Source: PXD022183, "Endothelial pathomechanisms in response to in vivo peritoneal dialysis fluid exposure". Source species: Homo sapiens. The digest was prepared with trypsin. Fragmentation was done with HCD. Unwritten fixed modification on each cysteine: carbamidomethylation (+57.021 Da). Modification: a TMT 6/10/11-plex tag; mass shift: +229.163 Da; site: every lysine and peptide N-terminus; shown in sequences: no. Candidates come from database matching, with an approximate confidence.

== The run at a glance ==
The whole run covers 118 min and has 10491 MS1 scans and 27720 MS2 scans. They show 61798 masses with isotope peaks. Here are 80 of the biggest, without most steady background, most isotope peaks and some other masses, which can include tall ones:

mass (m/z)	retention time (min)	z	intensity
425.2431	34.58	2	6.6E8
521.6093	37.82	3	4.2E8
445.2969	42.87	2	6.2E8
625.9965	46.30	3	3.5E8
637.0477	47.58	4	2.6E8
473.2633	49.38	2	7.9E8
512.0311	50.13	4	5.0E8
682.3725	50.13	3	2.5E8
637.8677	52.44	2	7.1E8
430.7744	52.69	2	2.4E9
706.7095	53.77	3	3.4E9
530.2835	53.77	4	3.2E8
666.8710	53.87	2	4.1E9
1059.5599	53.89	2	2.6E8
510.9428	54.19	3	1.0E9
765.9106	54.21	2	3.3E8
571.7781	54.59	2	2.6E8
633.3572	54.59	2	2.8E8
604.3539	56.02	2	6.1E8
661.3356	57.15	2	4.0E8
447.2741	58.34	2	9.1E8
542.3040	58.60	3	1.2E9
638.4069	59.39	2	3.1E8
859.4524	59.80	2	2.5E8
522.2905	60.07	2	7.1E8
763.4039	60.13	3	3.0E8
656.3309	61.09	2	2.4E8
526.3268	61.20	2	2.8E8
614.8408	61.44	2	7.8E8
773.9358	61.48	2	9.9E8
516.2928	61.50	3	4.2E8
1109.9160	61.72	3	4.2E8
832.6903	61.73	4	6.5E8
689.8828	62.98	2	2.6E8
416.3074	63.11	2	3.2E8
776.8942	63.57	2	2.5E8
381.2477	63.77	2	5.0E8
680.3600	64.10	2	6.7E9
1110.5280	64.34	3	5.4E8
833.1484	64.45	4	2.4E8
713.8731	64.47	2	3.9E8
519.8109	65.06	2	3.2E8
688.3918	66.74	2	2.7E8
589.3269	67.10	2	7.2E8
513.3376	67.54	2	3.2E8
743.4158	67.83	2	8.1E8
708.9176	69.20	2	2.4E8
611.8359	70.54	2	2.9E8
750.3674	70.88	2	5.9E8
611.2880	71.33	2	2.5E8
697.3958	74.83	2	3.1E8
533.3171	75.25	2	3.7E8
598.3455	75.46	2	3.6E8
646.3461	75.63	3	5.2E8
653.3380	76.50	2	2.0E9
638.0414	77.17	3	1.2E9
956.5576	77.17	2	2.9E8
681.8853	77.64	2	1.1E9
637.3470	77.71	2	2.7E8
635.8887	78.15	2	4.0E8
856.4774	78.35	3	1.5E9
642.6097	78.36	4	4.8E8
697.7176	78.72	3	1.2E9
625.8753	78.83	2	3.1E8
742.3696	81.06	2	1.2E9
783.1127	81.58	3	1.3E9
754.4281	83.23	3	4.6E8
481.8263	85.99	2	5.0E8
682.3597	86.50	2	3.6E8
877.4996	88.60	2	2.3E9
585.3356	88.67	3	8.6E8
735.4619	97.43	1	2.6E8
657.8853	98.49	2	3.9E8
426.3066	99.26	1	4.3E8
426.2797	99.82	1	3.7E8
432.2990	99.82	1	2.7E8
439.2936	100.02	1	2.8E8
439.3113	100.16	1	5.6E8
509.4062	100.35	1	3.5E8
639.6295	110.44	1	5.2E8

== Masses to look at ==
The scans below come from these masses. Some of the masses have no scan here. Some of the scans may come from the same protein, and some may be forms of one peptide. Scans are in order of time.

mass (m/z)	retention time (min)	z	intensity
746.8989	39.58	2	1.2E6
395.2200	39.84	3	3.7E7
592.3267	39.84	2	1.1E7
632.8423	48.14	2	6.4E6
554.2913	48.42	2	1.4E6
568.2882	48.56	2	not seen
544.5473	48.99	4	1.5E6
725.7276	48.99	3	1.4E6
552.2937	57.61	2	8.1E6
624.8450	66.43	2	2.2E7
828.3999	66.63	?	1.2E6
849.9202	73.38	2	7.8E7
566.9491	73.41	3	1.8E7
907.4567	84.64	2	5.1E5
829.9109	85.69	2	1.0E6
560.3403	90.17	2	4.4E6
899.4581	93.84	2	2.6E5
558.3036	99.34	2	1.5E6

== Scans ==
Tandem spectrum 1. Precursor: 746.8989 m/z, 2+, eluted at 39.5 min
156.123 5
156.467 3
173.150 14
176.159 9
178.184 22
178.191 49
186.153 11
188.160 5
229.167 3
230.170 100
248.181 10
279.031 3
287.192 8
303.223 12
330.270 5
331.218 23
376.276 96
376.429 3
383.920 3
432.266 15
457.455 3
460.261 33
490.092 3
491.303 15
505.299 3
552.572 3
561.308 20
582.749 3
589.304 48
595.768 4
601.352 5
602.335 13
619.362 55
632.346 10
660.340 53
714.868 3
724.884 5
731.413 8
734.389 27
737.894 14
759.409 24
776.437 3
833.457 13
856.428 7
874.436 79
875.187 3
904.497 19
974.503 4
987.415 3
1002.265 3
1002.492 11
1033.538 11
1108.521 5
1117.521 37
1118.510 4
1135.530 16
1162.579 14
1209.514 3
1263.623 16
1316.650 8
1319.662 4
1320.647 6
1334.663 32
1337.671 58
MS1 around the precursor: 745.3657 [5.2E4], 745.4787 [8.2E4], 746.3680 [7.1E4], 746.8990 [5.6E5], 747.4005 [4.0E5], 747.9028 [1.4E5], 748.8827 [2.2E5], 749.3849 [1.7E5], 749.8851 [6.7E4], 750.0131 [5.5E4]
Candidate: TEEAVDQDK
Estimated confidence: almost certain
Protein: Medium-chain acyl-CoA ligase ACSF2, mitochondrial (ACSF2, Q96CM8)
Peak annotations:
m/z 376.276: y1
m/z 491.303: y2
m/z 619.362: y3
m/z 734.389: y4
m/z 833.457: y5
m/z 904.497: y6
m/z 1033.538: y7
m/z 1162.579: y8
m/z 331.218: b1
m/z 460.261: b2
m/z 589.304: b3
m/z 660.340: b4
m/z 759.409: b5
m/z 874.436: b6
m/z 1002.492: b7
m/z 1117.521: b8
m/z 601.352: y3-H2O
m/z 602.335: y3-NH3
m/z 856.428: b6-H2O
m/z 303.223: a1
m/z 432.266: a2
m/z 561.308: a3
m/z 632.346: a4
m/z 731.413: a5
m/z 974.503: a7
m/z 737.894: prec-H2O^2
m/z 230.170: whole tag

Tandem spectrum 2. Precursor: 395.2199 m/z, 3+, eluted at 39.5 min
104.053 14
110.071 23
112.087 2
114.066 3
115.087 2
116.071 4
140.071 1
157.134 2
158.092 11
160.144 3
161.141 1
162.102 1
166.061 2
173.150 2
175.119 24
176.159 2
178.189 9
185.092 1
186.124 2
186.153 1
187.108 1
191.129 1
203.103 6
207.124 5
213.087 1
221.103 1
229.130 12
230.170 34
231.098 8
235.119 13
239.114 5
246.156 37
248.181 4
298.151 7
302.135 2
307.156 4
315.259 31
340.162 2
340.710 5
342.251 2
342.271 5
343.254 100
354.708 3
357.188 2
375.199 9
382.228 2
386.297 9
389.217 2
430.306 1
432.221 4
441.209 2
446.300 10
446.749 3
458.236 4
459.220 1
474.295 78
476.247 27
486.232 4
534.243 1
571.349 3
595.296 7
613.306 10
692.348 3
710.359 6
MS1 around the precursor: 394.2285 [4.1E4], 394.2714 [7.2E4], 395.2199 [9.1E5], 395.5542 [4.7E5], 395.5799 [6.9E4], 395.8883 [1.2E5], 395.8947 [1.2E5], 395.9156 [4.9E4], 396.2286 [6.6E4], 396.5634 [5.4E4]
Candidate: IMPHTEAR
Estimated confidence: almost certain
Protein: Medium-chain acyl-CoA ligase ACSF2, mitochondrial (ACSF2, Q96CM8)
Peak annotations:
m/z 175.119: y1
m/z 246.156: y2
m/z 375.199: y3
m/z 476.247: y4
m/z 613.306: y5
m/z 307.156: y5^2
m/z 710.359: y6
m/z 343.254: b1
m/z 474.295: b2
m/z 571.349: b3
m/z 354.708: b4^2
m/z 158.092: y1-NH3
m/z 229.130: y2-NH3
m/z 357.188: y3-H2O
m/z 458.236: y4-H2O
m/z 459.220: y4-NH3
m/z 595.296: y5-H2O
m/z 298.151: y5-H2O^2
m/z 692.348: y6-H2O
m/z 315.259: a1
m/z 446.300: a2
m/z 389.217: prec-H2O^3
m/z 203.103: internal-TE-CO
m/z 207.124: internal-PH-CO
m/z 213.087: internal-TE-H2O
m/z 221.103: internal-HT-H2O
m/z 231.098: internal-TE
m/z 235.119: internal-PH
m/z 239.114: internal-HT
m/z 302.135: internal-TEA
m/z 104.053: Imm-M
m/z 110.071: Imm-H
m/z 112.087: Imm-R-NH3
m/z 230.170: whole tag

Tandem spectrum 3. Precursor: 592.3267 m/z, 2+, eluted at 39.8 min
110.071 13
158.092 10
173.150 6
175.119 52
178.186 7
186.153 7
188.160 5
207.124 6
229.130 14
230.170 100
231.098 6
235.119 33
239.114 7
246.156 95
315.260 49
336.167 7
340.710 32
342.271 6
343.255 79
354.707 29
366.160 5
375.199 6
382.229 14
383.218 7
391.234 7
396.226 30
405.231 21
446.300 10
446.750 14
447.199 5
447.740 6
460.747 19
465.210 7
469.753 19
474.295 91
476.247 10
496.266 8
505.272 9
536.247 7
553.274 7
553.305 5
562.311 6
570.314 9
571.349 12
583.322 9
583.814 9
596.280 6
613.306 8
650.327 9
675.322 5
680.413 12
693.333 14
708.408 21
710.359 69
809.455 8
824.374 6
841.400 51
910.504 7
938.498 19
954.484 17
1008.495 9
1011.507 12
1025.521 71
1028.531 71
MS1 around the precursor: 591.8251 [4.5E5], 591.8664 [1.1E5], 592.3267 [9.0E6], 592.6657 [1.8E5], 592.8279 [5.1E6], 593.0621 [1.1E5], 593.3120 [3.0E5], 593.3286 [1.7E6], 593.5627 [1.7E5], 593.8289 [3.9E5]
The same neutral mass as scan 2, in a different charge state and at about the same time. The peaks in common include scan 2's b3, b4^2, y1, y2, y3, y4, y5 and y6.
Candidate: IMPHTEAR
Estimated confidence: almost certain
Protein: Medium-chain acyl-CoA ligase ACSF2, mitochondrial (ACSF2, Q96CM8)
Peak annotations:
m/z 175.119: y1
m/z 246.156: y2
m/z 375.199: y3
m/z 476.247: y4
m/z 613.306: y5
m/z 710.359: y6
m/z 841.400: y7
m/z 343.255: b1
m/z 474.295: b2
m/z 571.349: b3
m/z 708.408: b4
m/z 354.707: b4^2
m/z 809.455: b5
m/z 405.231: b5^2
m/z 938.498: b6
m/z 469.753: b6^2
m/z 505.272: b7^2
m/z 158.092: y1-NH3
m/z 229.130: y2-NH3
m/z 596.280: y5-NH3
m/z 693.333: y6-NH3
m/z 824.374: y7-NH3
m/z 396.226: b5-H2O^2
m/z 460.747: b6-H2O^2
m/z 496.266: b7-H2O^2
m/z 315.260: a1
m/z 446.300: a2
m/z 680.413: a4
m/z 910.504: a6
m/z 583.322: prec-H2O^2
m/z 583.814: prec-NH3^2
m/z 207.124: internal-PH-CO
m/z 231.098: internal-TE
m/z 235.119: internal-PH
m/z 239.114: internal-HT
m/z 336.167: internal-PHT
m/z 366.160: internal-MPH
m/z 465.210: internal-PHTE
m/z 536.247: internal-PHTEA
m/z 110.071: Imm-H
m/z 230.170: whole tag

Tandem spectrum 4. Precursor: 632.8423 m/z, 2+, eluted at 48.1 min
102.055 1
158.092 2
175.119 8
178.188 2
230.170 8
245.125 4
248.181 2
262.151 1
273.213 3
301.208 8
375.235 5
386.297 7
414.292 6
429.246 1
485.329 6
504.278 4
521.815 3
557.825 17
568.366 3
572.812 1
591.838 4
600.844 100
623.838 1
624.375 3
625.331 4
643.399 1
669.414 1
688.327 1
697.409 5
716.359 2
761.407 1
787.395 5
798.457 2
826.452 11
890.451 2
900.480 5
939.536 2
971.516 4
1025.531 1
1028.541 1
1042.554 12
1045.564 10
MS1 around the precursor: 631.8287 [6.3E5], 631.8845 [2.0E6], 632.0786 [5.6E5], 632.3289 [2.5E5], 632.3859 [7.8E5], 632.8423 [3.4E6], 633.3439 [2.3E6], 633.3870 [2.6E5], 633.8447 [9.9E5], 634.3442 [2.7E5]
Candidate: AIAM[Oxidation]EEISR
Estimated confidence: almost certain
Protein: Short-chain specific acyl-CoA dehydrogenase, mitochondrial (ACADS, P16219)
Peak annotations:
m/z 175.119: y1
m/z 262.151: y2
m/z 375.235: y3
m/z 504.278: y4
m/z 301.208: b1
m/z 414.292: b2
m/z 485.329: b3
m/z 761.407: b5
m/z 890.451: b6
m/z 158.092: y1-NH3
m/z 245.125: y2-NH3
m/z 716.359: y6-CH4SO
m/z 787.395: y7-CH4SO
m/z 900.480: y8-CH4SO
m/z 568.366: b4-CH4SO
m/z 697.409: b5-CH4SO
m/z 826.452: b6-CH4SO
m/z 939.536: b7-CH4SO
m/z 273.213: a1
m/z 386.297: a2
m/z 600.844: prec-CH4SO^2
m/z 623.838: prec-H2O^2
m/z 102.055: Imm-E
m/z 230.170: whole tag

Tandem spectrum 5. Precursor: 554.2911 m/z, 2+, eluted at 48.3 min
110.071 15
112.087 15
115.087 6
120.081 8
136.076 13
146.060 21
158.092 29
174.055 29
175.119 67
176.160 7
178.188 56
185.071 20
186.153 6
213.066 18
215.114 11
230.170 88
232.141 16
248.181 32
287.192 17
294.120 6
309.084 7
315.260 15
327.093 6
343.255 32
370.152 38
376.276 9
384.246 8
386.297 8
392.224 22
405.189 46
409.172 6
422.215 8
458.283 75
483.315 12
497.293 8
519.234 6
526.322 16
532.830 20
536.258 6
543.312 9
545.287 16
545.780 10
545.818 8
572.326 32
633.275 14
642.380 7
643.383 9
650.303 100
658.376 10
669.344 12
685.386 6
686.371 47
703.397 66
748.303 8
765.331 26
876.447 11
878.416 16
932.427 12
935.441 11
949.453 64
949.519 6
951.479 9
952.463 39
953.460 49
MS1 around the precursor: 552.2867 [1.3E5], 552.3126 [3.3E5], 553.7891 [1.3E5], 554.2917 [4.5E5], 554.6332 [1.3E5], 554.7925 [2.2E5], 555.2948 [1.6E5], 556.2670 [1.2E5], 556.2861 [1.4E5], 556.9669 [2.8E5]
Candidate: LDNNW[Trp->Kynurenin]GR
Estimated confidence: highly likely
Protein: Galectin-3 (LGALS3, P17931)
Peak annotations:
m/z 175.119: y1
m/z 232.141: y2
m/z 422.215: y3
m/z 536.258: y4
m/z 650.303: y5
m/z 765.331: y6
m/z 343.255: b1
m/z 458.283: b2
m/z 572.326: b3
m/z 686.371: b4
m/z 876.447: b5
m/z 158.092: y1-NH3
m/z 215.114: y2-NH3
m/z 405.189: y3-NH3
m/z 519.234: y4-NH3
m/z 633.275: y5-NH3
m/z 748.303: y6-NH3
m/z 669.344: b4-NH3
m/z 315.260: a1
m/z 658.376: a4
m/z 545.287: prec-H2O^2
m/z 545.780: prec-NH3^2
m/z 112.087: Imm-R-NH3
m/z 230.170: whole tag

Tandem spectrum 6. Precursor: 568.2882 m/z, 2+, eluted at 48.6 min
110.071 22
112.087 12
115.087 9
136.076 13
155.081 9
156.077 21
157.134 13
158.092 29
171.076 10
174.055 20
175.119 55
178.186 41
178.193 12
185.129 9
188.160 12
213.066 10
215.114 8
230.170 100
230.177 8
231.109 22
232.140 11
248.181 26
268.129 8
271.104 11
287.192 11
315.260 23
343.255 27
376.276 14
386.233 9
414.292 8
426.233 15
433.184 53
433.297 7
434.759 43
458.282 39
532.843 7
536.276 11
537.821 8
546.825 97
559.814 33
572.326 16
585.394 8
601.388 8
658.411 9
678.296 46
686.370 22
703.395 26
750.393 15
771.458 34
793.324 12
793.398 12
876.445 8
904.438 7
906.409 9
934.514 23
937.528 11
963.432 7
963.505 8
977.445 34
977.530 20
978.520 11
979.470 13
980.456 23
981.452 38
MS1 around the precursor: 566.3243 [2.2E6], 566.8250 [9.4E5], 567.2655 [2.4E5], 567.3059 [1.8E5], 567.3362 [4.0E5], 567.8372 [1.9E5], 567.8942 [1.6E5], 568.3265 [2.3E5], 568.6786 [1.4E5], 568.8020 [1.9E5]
Compared with scan 5, this peptide measures about 27.99 Da heavier. Shared peaks include that scan's b1, b2, b3, b4, y1 and y2. Shifted by that mass: that scan's b5 to 904.438, y5 to 678.296, y6 to 793.324.
Candidate: LDNNW[Dioxidation]GR
Estimated confidence: highly likely
Protein: Galectin-3 (LGALS3, P17931)
Peak annotations:
m/z 175.119: y1
m/z 232.140: y2
m/z 678.296: y5
m/z 793.324: y6
m/z 343.255: b1
m/z 458.282: b2
m/z 572.326: b3
m/z 686.370: b4
m/z 904.438: b5
m/z 158.092: y1-NH3
m/z 215.114: y2-NH3
m/z 433.184: y3-NH3
m/z 315.260: a1
m/z 876.445: a5
m/z 112.087: Imm-R-NH3
m/z 230.170: whole tag

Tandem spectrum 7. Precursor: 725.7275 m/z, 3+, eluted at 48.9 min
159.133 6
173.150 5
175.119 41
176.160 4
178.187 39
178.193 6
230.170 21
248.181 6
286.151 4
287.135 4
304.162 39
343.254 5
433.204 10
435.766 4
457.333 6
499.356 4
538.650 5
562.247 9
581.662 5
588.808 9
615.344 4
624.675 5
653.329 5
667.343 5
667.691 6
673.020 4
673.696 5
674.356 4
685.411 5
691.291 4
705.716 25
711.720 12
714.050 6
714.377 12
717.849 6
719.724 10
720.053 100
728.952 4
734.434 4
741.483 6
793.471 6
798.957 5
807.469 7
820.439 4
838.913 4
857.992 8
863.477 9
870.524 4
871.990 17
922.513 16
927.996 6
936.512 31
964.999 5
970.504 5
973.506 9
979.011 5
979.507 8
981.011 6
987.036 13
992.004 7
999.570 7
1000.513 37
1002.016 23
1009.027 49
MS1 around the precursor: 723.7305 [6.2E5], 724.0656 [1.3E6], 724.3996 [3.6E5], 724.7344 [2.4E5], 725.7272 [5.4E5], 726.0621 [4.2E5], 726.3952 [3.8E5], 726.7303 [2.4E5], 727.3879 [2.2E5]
Candidate: LRLEEEQKEEEER
Estimated confidence: almost certain
Protein: DDRGK domain-containing protein 1 (DDRGK1, Q96HY6)
Peak annotations:
m/z 175.119: y1
m/z 304.162: y2
m/z 433.204: y3
m/z 562.247: y4
m/z 691.291: y5
m/z 588.808: y7^2
m/z 653.329: y8^2
m/z 717.849: y9^2
m/z 838.913: y11^2
m/z 343.254: b1
m/z 499.356: b2
m/z 741.483: b4
m/z 870.524: b5
m/z 435.766: b5^2
m/z 999.570: b6
m/z 807.469: b9^2
m/z 871.990: b10^2
m/z 936.512: b11^2
m/z 286.151: y2-H2O
m/z 287.135: y2-NH3
m/z 734.434: b8-NH3^2
m/z 798.957: b9-NH3^2
m/z 863.477: b10-NH3^2
m/z 927.996: b11-NH3^2
m/z 719.724: prec-H2O^3
m/z 720.053: prec-NH3^3
m/z 230.170: whole tag

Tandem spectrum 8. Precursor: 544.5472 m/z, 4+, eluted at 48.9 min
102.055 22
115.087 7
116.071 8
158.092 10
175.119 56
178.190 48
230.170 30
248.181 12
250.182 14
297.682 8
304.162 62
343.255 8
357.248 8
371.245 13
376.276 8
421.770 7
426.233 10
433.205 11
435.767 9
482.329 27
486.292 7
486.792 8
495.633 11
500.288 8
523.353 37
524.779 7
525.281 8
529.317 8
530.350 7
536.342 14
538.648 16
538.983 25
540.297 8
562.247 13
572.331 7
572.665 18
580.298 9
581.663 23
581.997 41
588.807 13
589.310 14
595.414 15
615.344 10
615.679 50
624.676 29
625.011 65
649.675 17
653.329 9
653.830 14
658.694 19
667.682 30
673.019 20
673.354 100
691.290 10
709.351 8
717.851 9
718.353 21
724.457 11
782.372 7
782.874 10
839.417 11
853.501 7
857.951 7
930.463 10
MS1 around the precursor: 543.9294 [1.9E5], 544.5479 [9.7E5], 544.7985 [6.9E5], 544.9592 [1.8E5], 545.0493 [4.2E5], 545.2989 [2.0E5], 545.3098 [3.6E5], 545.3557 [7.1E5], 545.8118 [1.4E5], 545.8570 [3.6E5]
Same neutral mass as scan 7, at another charge and at about the same time. The peaks in common include scan 7's y1, y2, y3, y4, y5, y7^2, y8^2 and y9^2.
Candidate: LRLEEEQKEEEER
Estimated confidence: almost certain
Protein: DDRGK domain-containing protein 1 (DDRGK1, Q96HY6)
Peak annotations:
m/z 175.119: y1
m/z 304.162: y2
m/z 433.205: y3
m/z 562.247: y4
m/z 691.290: y5
m/z 524.779: y6^2
m/z 588.807: y7^2
m/z 653.329: y8^2
m/z 717.851: y9^2
m/z 782.372: y10^2
m/z 343.255: b1
m/z 250.182: b2^2
m/z 371.245: b4^2
m/z 435.767: b5^2
m/z 500.288: b6^2
m/z 495.633: b8^3
m/z 538.648: b9^3
m/z 581.663: b10^3
m/z 624.676: b11^3
m/z 158.092: y1-NH3
m/z 580.298: y7-NH3^2
m/z 482.329: b2-NH3
m/z 595.414: b3-NH3
m/z 724.457: b4-NH3
m/z 853.501: b5-NH3
m/z 102.055: Imm-E
m/z 230.170: whole tag
m/z 525.281: y6^2 13C
m/z 538.983: b9^3 13C
m/z 581.997: b10^3 13C
m/z 589.310: y7^2 13C
m/z 653.830: y8^2 13C
m/z 782.874: y10^2 13C

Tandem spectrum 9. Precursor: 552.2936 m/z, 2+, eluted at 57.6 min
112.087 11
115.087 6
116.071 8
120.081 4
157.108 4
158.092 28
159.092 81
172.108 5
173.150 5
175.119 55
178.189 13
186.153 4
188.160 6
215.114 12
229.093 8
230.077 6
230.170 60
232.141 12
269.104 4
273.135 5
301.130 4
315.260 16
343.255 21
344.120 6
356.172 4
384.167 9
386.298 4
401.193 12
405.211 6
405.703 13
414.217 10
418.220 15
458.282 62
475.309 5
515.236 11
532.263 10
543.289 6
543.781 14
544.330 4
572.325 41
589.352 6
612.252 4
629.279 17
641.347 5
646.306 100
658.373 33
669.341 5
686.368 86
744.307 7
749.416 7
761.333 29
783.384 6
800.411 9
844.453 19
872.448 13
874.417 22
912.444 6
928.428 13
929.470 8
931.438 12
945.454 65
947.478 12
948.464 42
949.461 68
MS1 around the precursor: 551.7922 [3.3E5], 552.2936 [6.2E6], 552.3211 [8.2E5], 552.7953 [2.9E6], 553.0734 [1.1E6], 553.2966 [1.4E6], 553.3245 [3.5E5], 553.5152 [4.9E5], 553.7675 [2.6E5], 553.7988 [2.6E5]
Against scan 5, this peptide measures about 4.00 Da lighter. The peaks in common include scan 5's b1, b2, b3, b4, y1 and y2. Moved by the same mass: that scan's b5 to 872.448, y3 to 418.220, y4 to 532.263, y5 to 646.306, y6 to 761.333.
Candidate: LDNNWGR
Estimated confidence: almost certain
Protein: Galectin-3 (LGALS3, P17931)
Peak annotations:
m/z 175.119: y1
m/z 232.141: y2
m/z 418.220: y3
m/z 532.263: y4
m/z 646.306: y5
m/z 761.333: y6
m/z 343.255: b1
m/z 458.282: b2
m/z 572.325: b3
m/z 686.368: b4
m/z 872.448: b5
m/z 929.470: b6
m/z 157.108: y1-H2O
m/z 158.092: y1-NH3
m/z 215.114: y2-NH3
m/z 401.193: y3-NH3
m/z 515.236: y4-NH3
m/z 629.279: y5-NH3
m/z 744.307: y6-NH3
m/z 669.341: b4-NH3
m/z 912.444: b6-NH3
m/z 315.260: a1
m/z 544.330: a3
m/z 658.373: a4
m/z 844.453: a5
m/z 543.289: prec-H2O^2
m/z 543.781: prec-NH3^2
m/z 229.093: internal-NN
m/z 230.077: internal-DN
m/z 273.135: internal-NW-CO
m/z 301.130: internal-NW
m/z 344.120: internal-DNN
m/z 112.087: Imm-R-NH3
m/z 159.092: Imm-W
m/z 230.170: whole tag

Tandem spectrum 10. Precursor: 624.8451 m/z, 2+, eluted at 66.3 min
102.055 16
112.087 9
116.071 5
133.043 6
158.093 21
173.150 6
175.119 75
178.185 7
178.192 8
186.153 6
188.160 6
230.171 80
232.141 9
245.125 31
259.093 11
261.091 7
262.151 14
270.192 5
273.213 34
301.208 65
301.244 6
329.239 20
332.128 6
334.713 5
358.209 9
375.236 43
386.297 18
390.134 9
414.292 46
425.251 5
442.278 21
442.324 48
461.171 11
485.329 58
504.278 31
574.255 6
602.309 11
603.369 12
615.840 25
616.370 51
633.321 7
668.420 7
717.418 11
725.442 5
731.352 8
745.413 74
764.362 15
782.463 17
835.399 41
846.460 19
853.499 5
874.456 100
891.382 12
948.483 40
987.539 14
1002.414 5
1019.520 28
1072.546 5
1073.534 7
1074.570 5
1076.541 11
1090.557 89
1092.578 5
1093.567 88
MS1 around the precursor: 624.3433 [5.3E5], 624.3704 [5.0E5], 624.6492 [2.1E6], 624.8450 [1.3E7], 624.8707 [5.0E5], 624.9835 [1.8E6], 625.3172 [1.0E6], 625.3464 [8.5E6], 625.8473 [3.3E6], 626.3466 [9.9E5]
Compared with scan 4, the neutral mass is about 15.99 Da lighter. Recurring here: that scan's b1, b2, b3, y1, y2, y3 and y4. Moved by the same mass: that scan's b5 to 745.413, b6 to 874.456.
Candidate: AIAMEEISR
Estimated confidence: almost certain
Protein: Short-chain specific acyl-CoA dehydrogenase, mitochondrial (ACADS, P16219)
Peak annotations:
m/z 175.119: y1
m/z 262.151: y2
m/z 375.236: y3
m/z 504.278: y4
m/z 633.321: y5
m/z 764.362: y6
m/z 835.399: y7
m/z 948.483: y8
m/z 301.208: b1
m/z 414.292: b2
m/z 485.329: b3
m/z 616.370: b4
m/z 745.413: b5
m/z 874.456: b6
m/z 987.539: b7
m/z 1074.570: b8
m/z 158.093: y1-NH3
m/z 245.125: y2-NH3
m/z 358.209: y3-NH3
m/z 273.213: a1
m/z 386.297: a2
m/z 717.418: a5
m/z 846.460: a6
m/z 615.840: prec-H2O^2
m/z 259.093: internal-EE
m/z 261.091: internal-ME
m/z 332.128: internal-AME
m/z 390.134: internal-MEE
m/z 461.171: internal-AMEE
m/z 102.055: Imm-E
m/z 112.087: Imm-R-NH3
m/z 230.171: whole tag

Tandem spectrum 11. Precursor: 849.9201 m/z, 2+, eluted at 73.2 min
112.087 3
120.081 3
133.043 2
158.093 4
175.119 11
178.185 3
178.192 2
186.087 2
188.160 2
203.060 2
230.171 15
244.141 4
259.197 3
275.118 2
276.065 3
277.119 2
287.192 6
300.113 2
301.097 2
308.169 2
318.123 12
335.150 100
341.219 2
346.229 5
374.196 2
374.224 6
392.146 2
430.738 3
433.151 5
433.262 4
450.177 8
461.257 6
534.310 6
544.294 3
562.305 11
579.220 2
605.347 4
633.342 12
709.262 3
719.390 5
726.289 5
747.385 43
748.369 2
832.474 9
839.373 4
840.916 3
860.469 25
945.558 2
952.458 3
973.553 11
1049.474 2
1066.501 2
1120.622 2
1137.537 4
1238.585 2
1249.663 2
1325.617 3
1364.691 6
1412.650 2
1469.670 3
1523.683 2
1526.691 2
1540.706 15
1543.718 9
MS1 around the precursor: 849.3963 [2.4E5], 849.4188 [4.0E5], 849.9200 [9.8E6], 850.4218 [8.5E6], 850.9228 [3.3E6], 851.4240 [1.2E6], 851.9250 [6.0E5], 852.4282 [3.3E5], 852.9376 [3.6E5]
Candidate: GSSTANLIFEDCR
Estimated confidence: almost certain
Protein: Short-chain specific acyl-CoA dehydrogenase, mitochondrial (ACADS, P16219)
Peak annotations:
m/z 175.119: y1
m/z 335.150: y2
m/z 450.177: y3
m/z 579.220: y4
m/z 726.289: y5
m/z 839.373: y6
m/z 952.458: y7
m/z 1066.501: y8
m/z 1137.537: y9
m/z 1238.585: y10
m/z 1325.617: y11
m/z 1412.650: y12
m/z 287.192: b1
m/z 374.224: b2
m/z 461.257: b3
m/z 562.305: b4
m/z 633.342: b5
m/z 747.385: b6
m/z 860.469: b7
m/z 973.553: b8
m/z 1120.622: b9
m/z 1249.663: b10
m/z 1364.691: b11
m/z 158.093: y1-NH3
m/z 318.123: y2-NH3
m/z 433.151: y3-NH3
m/z 709.262: y5-NH3
m/z 1049.474: y8-NH3
m/z 544.294: b4-H2O
m/z 259.197: a1
m/z 346.229: a2
m/z 433.262: a3
m/z 534.310: a4
m/z 605.347: a5
m/z 719.390: a6
m/z 832.474: a7
m/z 945.558: a8
m/z 840.916: prec-H2O^2
m/z 186.087: internal-AN
m/z 276.065: internal-DC
m/z 277.119: internal-FE
m/z 341.219: internal-NLI
m/z 392.146: internal-FED
m/z 112.087: Imm-R-NH3
m/z 120.081: Imm-F
m/z 133.043: Imm-C(cam)
m/z 230.171: whole tag

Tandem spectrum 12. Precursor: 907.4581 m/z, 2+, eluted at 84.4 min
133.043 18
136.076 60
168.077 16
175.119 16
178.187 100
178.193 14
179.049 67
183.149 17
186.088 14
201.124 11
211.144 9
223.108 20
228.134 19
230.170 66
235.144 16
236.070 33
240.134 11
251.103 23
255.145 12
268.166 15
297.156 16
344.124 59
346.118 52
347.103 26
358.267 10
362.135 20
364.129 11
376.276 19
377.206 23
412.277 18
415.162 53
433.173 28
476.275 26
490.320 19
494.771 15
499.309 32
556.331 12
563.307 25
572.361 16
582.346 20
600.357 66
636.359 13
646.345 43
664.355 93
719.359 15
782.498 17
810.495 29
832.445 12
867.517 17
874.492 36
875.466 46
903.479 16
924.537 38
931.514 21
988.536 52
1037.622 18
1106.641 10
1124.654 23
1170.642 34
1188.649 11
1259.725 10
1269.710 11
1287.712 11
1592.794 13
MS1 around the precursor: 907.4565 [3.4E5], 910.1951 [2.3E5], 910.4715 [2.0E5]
Candidate: M[Oxidation]VSTPIGGLSYVQGC
Estimated confidence: highly likely
Protein: Medium-chain acyl-CoA ligase ACSF2, mitochondrial (ACSF2, Q96CM8)
Peak annotations:
m/z 179.049: y1
m/z 236.070: y2
m/z 364.129: y3
m/z 377.206: b1
m/z 476.275: b2
m/z 563.307: b3
m/z 664.355: b4
m/z 874.492: b6
m/z 931.514: b7
m/z 988.536: b8
m/z 1188.649: b10
m/z 346.118: y3-H2O
m/z 347.103: y3-NH3
m/z 412.277: b2-CH4SO
m/z 499.309: b3-CH4SO
m/z 600.357: b4-CH4SO
m/z 646.345: b4-H2O
m/z 810.495: b6-CH4SO
m/z 867.517: b7-CH4SO
m/z 924.537: b8-CH4SO
m/z 1037.622: b9-CH4SO
m/z 1124.654: b10-CH4SO
m/z 1170.642: b10-H2O
m/z 1287.712: b11-CH4SO
m/z 636.359: a4
m/z 228.134: internal-IGG
m/z 268.166: internal-PIG
m/z 133.043: Imm-C(cam)
m/z 136.076: Imm-Y
m/z 230.170: whole tag

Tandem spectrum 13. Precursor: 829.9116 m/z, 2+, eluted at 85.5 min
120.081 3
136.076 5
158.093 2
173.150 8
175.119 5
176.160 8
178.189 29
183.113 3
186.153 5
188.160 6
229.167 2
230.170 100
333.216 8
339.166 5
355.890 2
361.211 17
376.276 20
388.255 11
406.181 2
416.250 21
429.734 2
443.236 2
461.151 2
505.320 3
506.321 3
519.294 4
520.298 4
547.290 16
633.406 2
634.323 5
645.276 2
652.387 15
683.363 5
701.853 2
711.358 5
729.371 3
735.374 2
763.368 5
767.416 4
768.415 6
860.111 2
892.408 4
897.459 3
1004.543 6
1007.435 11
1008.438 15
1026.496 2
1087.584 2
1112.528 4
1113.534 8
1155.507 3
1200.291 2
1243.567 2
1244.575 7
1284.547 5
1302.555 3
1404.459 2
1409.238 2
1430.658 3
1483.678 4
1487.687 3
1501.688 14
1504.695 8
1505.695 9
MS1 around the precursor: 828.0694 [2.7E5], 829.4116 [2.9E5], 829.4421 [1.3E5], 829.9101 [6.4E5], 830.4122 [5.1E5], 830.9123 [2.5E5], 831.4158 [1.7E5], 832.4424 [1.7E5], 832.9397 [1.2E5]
Candidate: WMSEEDFEK
Estimated confidence: almost certain
Protein: Phosphoenolpyruvate carboxykinase, cytosolic [GTP] (PCK1, P35558)
Peak annotations:
m/z 376.276: y1
m/z 505.320: y2
m/z 652.387: y3
m/z 767.416: y4
m/z 1112.528: y7
m/z 1243.567: y8
m/z 416.250: b1
m/z 547.290: b2
m/z 634.323: b3
m/z 763.368: b4
m/z 892.408: b5
m/z 1007.435: b6
m/z 388.255: a1
m/z 519.294: a2
m/z 735.374: a4
m/z 461.151: internal-SEED
m/z 120.081: Imm-F
m/z 230.170: whole tag

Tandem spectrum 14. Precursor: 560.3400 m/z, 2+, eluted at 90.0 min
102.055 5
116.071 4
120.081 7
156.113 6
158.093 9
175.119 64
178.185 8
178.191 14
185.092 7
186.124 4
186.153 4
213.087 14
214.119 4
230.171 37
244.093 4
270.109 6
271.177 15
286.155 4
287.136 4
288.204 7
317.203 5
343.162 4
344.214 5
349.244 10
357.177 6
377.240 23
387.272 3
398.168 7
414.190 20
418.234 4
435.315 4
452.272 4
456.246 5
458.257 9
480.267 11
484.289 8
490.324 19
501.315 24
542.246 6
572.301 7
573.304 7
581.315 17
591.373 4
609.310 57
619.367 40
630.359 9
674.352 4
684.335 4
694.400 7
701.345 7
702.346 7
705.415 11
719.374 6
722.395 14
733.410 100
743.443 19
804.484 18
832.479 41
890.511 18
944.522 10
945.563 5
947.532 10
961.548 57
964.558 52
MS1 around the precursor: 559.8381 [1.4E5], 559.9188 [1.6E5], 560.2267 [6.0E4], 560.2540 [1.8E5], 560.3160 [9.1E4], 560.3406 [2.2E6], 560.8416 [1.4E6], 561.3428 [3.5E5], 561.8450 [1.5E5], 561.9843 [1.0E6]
Candidate: FLENVIR
Estimated confidence: almost certain
Protein: Histone H4 (H4C1, P62805)
Peak annotations:
m/z 175.119: y1
m/z 288.204: y2
m/z 387.272: y3
m/z 501.315: y4
m/z 630.359: y5
m/z 743.443: y6
m/z 377.240: b1
m/z 490.324: b2
m/z 619.367: b3
m/z 733.410: b4
m/z 832.479: b5
m/z 945.563: b6
m/z 158.093: y1-NH3
m/z 271.177: y2-NH3
m/z 484.289: y4-NH3
m/z 349.244: a1
m/z 591.373: a3
m/z 705.415: a4
m/z 804.484: a5
m/z 186.124: internal-NV-CO
m/z 214.119: internal-NV
m/z 244.093: internal-EN
m/z 343.162: internal-ENV
m/z 357.177: internal-LEN
m/z 456.246: internal-LENV
m/z 102.055: Imm-E
m/z 120.081: Imm-F
m/z 230.171: whole tag

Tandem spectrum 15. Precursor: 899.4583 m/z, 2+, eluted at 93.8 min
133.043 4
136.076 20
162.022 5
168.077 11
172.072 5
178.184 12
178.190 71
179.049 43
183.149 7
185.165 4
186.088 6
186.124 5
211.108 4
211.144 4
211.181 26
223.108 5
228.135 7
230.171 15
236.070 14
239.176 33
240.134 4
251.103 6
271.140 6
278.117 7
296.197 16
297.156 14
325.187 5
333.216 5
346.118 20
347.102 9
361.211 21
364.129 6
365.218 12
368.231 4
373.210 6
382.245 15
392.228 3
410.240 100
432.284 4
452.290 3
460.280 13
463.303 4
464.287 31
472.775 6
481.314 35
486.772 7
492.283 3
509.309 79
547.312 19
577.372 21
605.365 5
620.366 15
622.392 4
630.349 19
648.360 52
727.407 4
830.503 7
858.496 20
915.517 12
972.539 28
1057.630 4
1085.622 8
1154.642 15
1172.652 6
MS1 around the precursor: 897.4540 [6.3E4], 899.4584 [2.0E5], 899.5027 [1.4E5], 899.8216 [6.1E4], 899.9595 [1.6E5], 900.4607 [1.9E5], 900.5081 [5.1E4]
Relative to scan 12, the neutral mass is about 16.00 Da lighter. The peaks in common include scan 12's y1, y2 and y3. Moved by the same mass: scan 12's b1 to 361.211, b2 to 460.280, b3 to 547.312, b4 to 648.360, b6 to 858.496.
Candidate: MVSTPIGGLSYVQGC
Estimated confidence: almost certain
Protein: Medium-chain acyl-CoA ligase ACSF2, mitochondrial (ACSF2, Q96CM8)
Peak annotations:
m/z 179.049: y1
m/z 236.070: y2
m/z 364.129: y3
m/z 361.211: b1
m/z 460.280: b2
m/z 547.312: b3
m/z 648.360: b4
m/z 858.496: b6
m/z 915.517: b7
m/z 972.539: b8
m/z 1085.622: b9
m/z 1172.652: b10
m/z 346.118: y3-H2O
m/z 347.102: y3-NH3
m/z 630.349: b4-H2O
m/z 727.407: b5-H2O
m/z 1154.642: b10-H2O
m/z 333.216: a1
m/z 432.284: a2
m/z 620.366: a4
m/z 830.503: a6
m/z 1057.630: a9
m/z 228.135: internal-IGG
m/z 325.187: internal-PIGG
m/z 133.043: Imm-C(cam)
m/z 136.076: Imm-Y
m/z 230.171: whole tag

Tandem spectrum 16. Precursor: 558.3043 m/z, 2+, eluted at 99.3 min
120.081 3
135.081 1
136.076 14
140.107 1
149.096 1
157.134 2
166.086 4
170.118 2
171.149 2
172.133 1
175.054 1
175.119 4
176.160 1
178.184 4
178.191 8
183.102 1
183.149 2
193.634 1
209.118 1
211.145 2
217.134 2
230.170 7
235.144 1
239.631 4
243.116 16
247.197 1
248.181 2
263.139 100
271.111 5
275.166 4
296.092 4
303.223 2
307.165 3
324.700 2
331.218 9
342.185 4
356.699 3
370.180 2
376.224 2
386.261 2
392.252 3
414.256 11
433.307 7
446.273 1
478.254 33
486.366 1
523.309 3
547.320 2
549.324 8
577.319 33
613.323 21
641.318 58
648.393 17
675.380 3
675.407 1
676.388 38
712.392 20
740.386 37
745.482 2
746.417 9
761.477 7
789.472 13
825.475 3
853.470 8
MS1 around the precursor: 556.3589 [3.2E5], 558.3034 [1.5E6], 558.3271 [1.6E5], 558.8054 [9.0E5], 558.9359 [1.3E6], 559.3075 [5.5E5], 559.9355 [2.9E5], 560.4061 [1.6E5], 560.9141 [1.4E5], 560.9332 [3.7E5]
Candidate: TM[Oxidation]YVLPF
Estimated confidence: about even
Alternatives: TM[Oxidation]YVIPF (about even)
The I/L forms fit the peaks equally well.
Protein: Phosphoenolpyruvate carboxykinase, cytosolic [GTP] (PCK1, P35558) (or a close relative)
Peak annotations, assuming the first:
m/z 166.086: y1
m/z 263.139: y2
m/z 376.224: y3
m/z 331.218: b1
m/z 478.254: b2
m/z 641.318: b3
m/z 740.386: b4
m/z 853.470: b5
m/z 414.256: b2-CH4SO
m/z 577.319: b3-CH4SO
m/z 676.388: b4-CH4SO
m/z 789.472: b5-CH4SO
m/z 303.223: a1
m/z 613.323: a3
m/z 712.392: a4
m/z 825.475: a5
m/z 183.149: internal-LP-CO
m/z 211.145: internal-LP
m/z 120.081: Imm-F
m/z 136.076: Imm-Y
m/z 230.170: whole tag

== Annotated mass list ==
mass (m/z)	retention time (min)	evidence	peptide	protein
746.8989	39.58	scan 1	TEEAVDQDK	ACSF2
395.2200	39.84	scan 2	IMPHTEAR	ACSF2
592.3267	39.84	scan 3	IMPHTEAR	ACSF2
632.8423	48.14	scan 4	AIAM[Oxidation]EEISR	ACADS
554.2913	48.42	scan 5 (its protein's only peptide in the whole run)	LDNNW[Trp->Kynurenin]GR	LGALS3 (rests on one peptide)
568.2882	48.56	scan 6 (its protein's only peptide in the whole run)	LDNNW[Dioxidation]GR	LGALS3 (rests on one peptide)
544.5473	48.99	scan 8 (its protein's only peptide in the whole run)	LRLEEEQKEEEER	DDRGK1 (rests on one peptide)
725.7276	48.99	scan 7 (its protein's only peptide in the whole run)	LRLEEEQKEEEER	DDRGK1 (rests on one peptide)
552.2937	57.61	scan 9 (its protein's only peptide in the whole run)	LDNNWGR	LGALS3 (rests on one peptide)
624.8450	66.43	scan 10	AIAMEEISR	ACADS
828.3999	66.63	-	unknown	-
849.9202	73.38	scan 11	GSSTANLIFEDCR	ACADS
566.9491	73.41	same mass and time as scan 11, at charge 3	GSSTANLIFEDCR	ACADS
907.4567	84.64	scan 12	M[Oxidation]VSTPIGGLSYVQGC	ACSF2
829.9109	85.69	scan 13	WMSEEDFEK	PCK1
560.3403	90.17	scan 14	FLENVIR	H4C1
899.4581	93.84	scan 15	MVSTPIGGLSYVQGC	ACSF2
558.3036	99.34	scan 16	TM[Oxidation]YVLPF (I or L uncertain)	PCK1 (or a close relative)

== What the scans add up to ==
- Scans 1, 2, 3, 12 and 15: 3 peptides of Medium-chain acyl-CoA ligase ACSF2, mitochondrial (ACSF2, Q96CM8). These scans cover residues 50-64, 436-443 and 479-487 of its 615 residues.
- Scans 4, 10 and 11: 2 peptides of Short-chain specific acyl-CoA dehydrogenase, mitochondrial (ACADS, P16219). These scans cover residues 99-107 and 235-247 of its 412 residues.
- Scans 13 and 16: 2 peptides of Phosphoenolpyruvate carboxykinase, cytosolic [GTP] (PCK1, P35558). These scans cover residues 116-124 and 138-144 of its 622 residues. 1 of the peptides could also come from a close relative.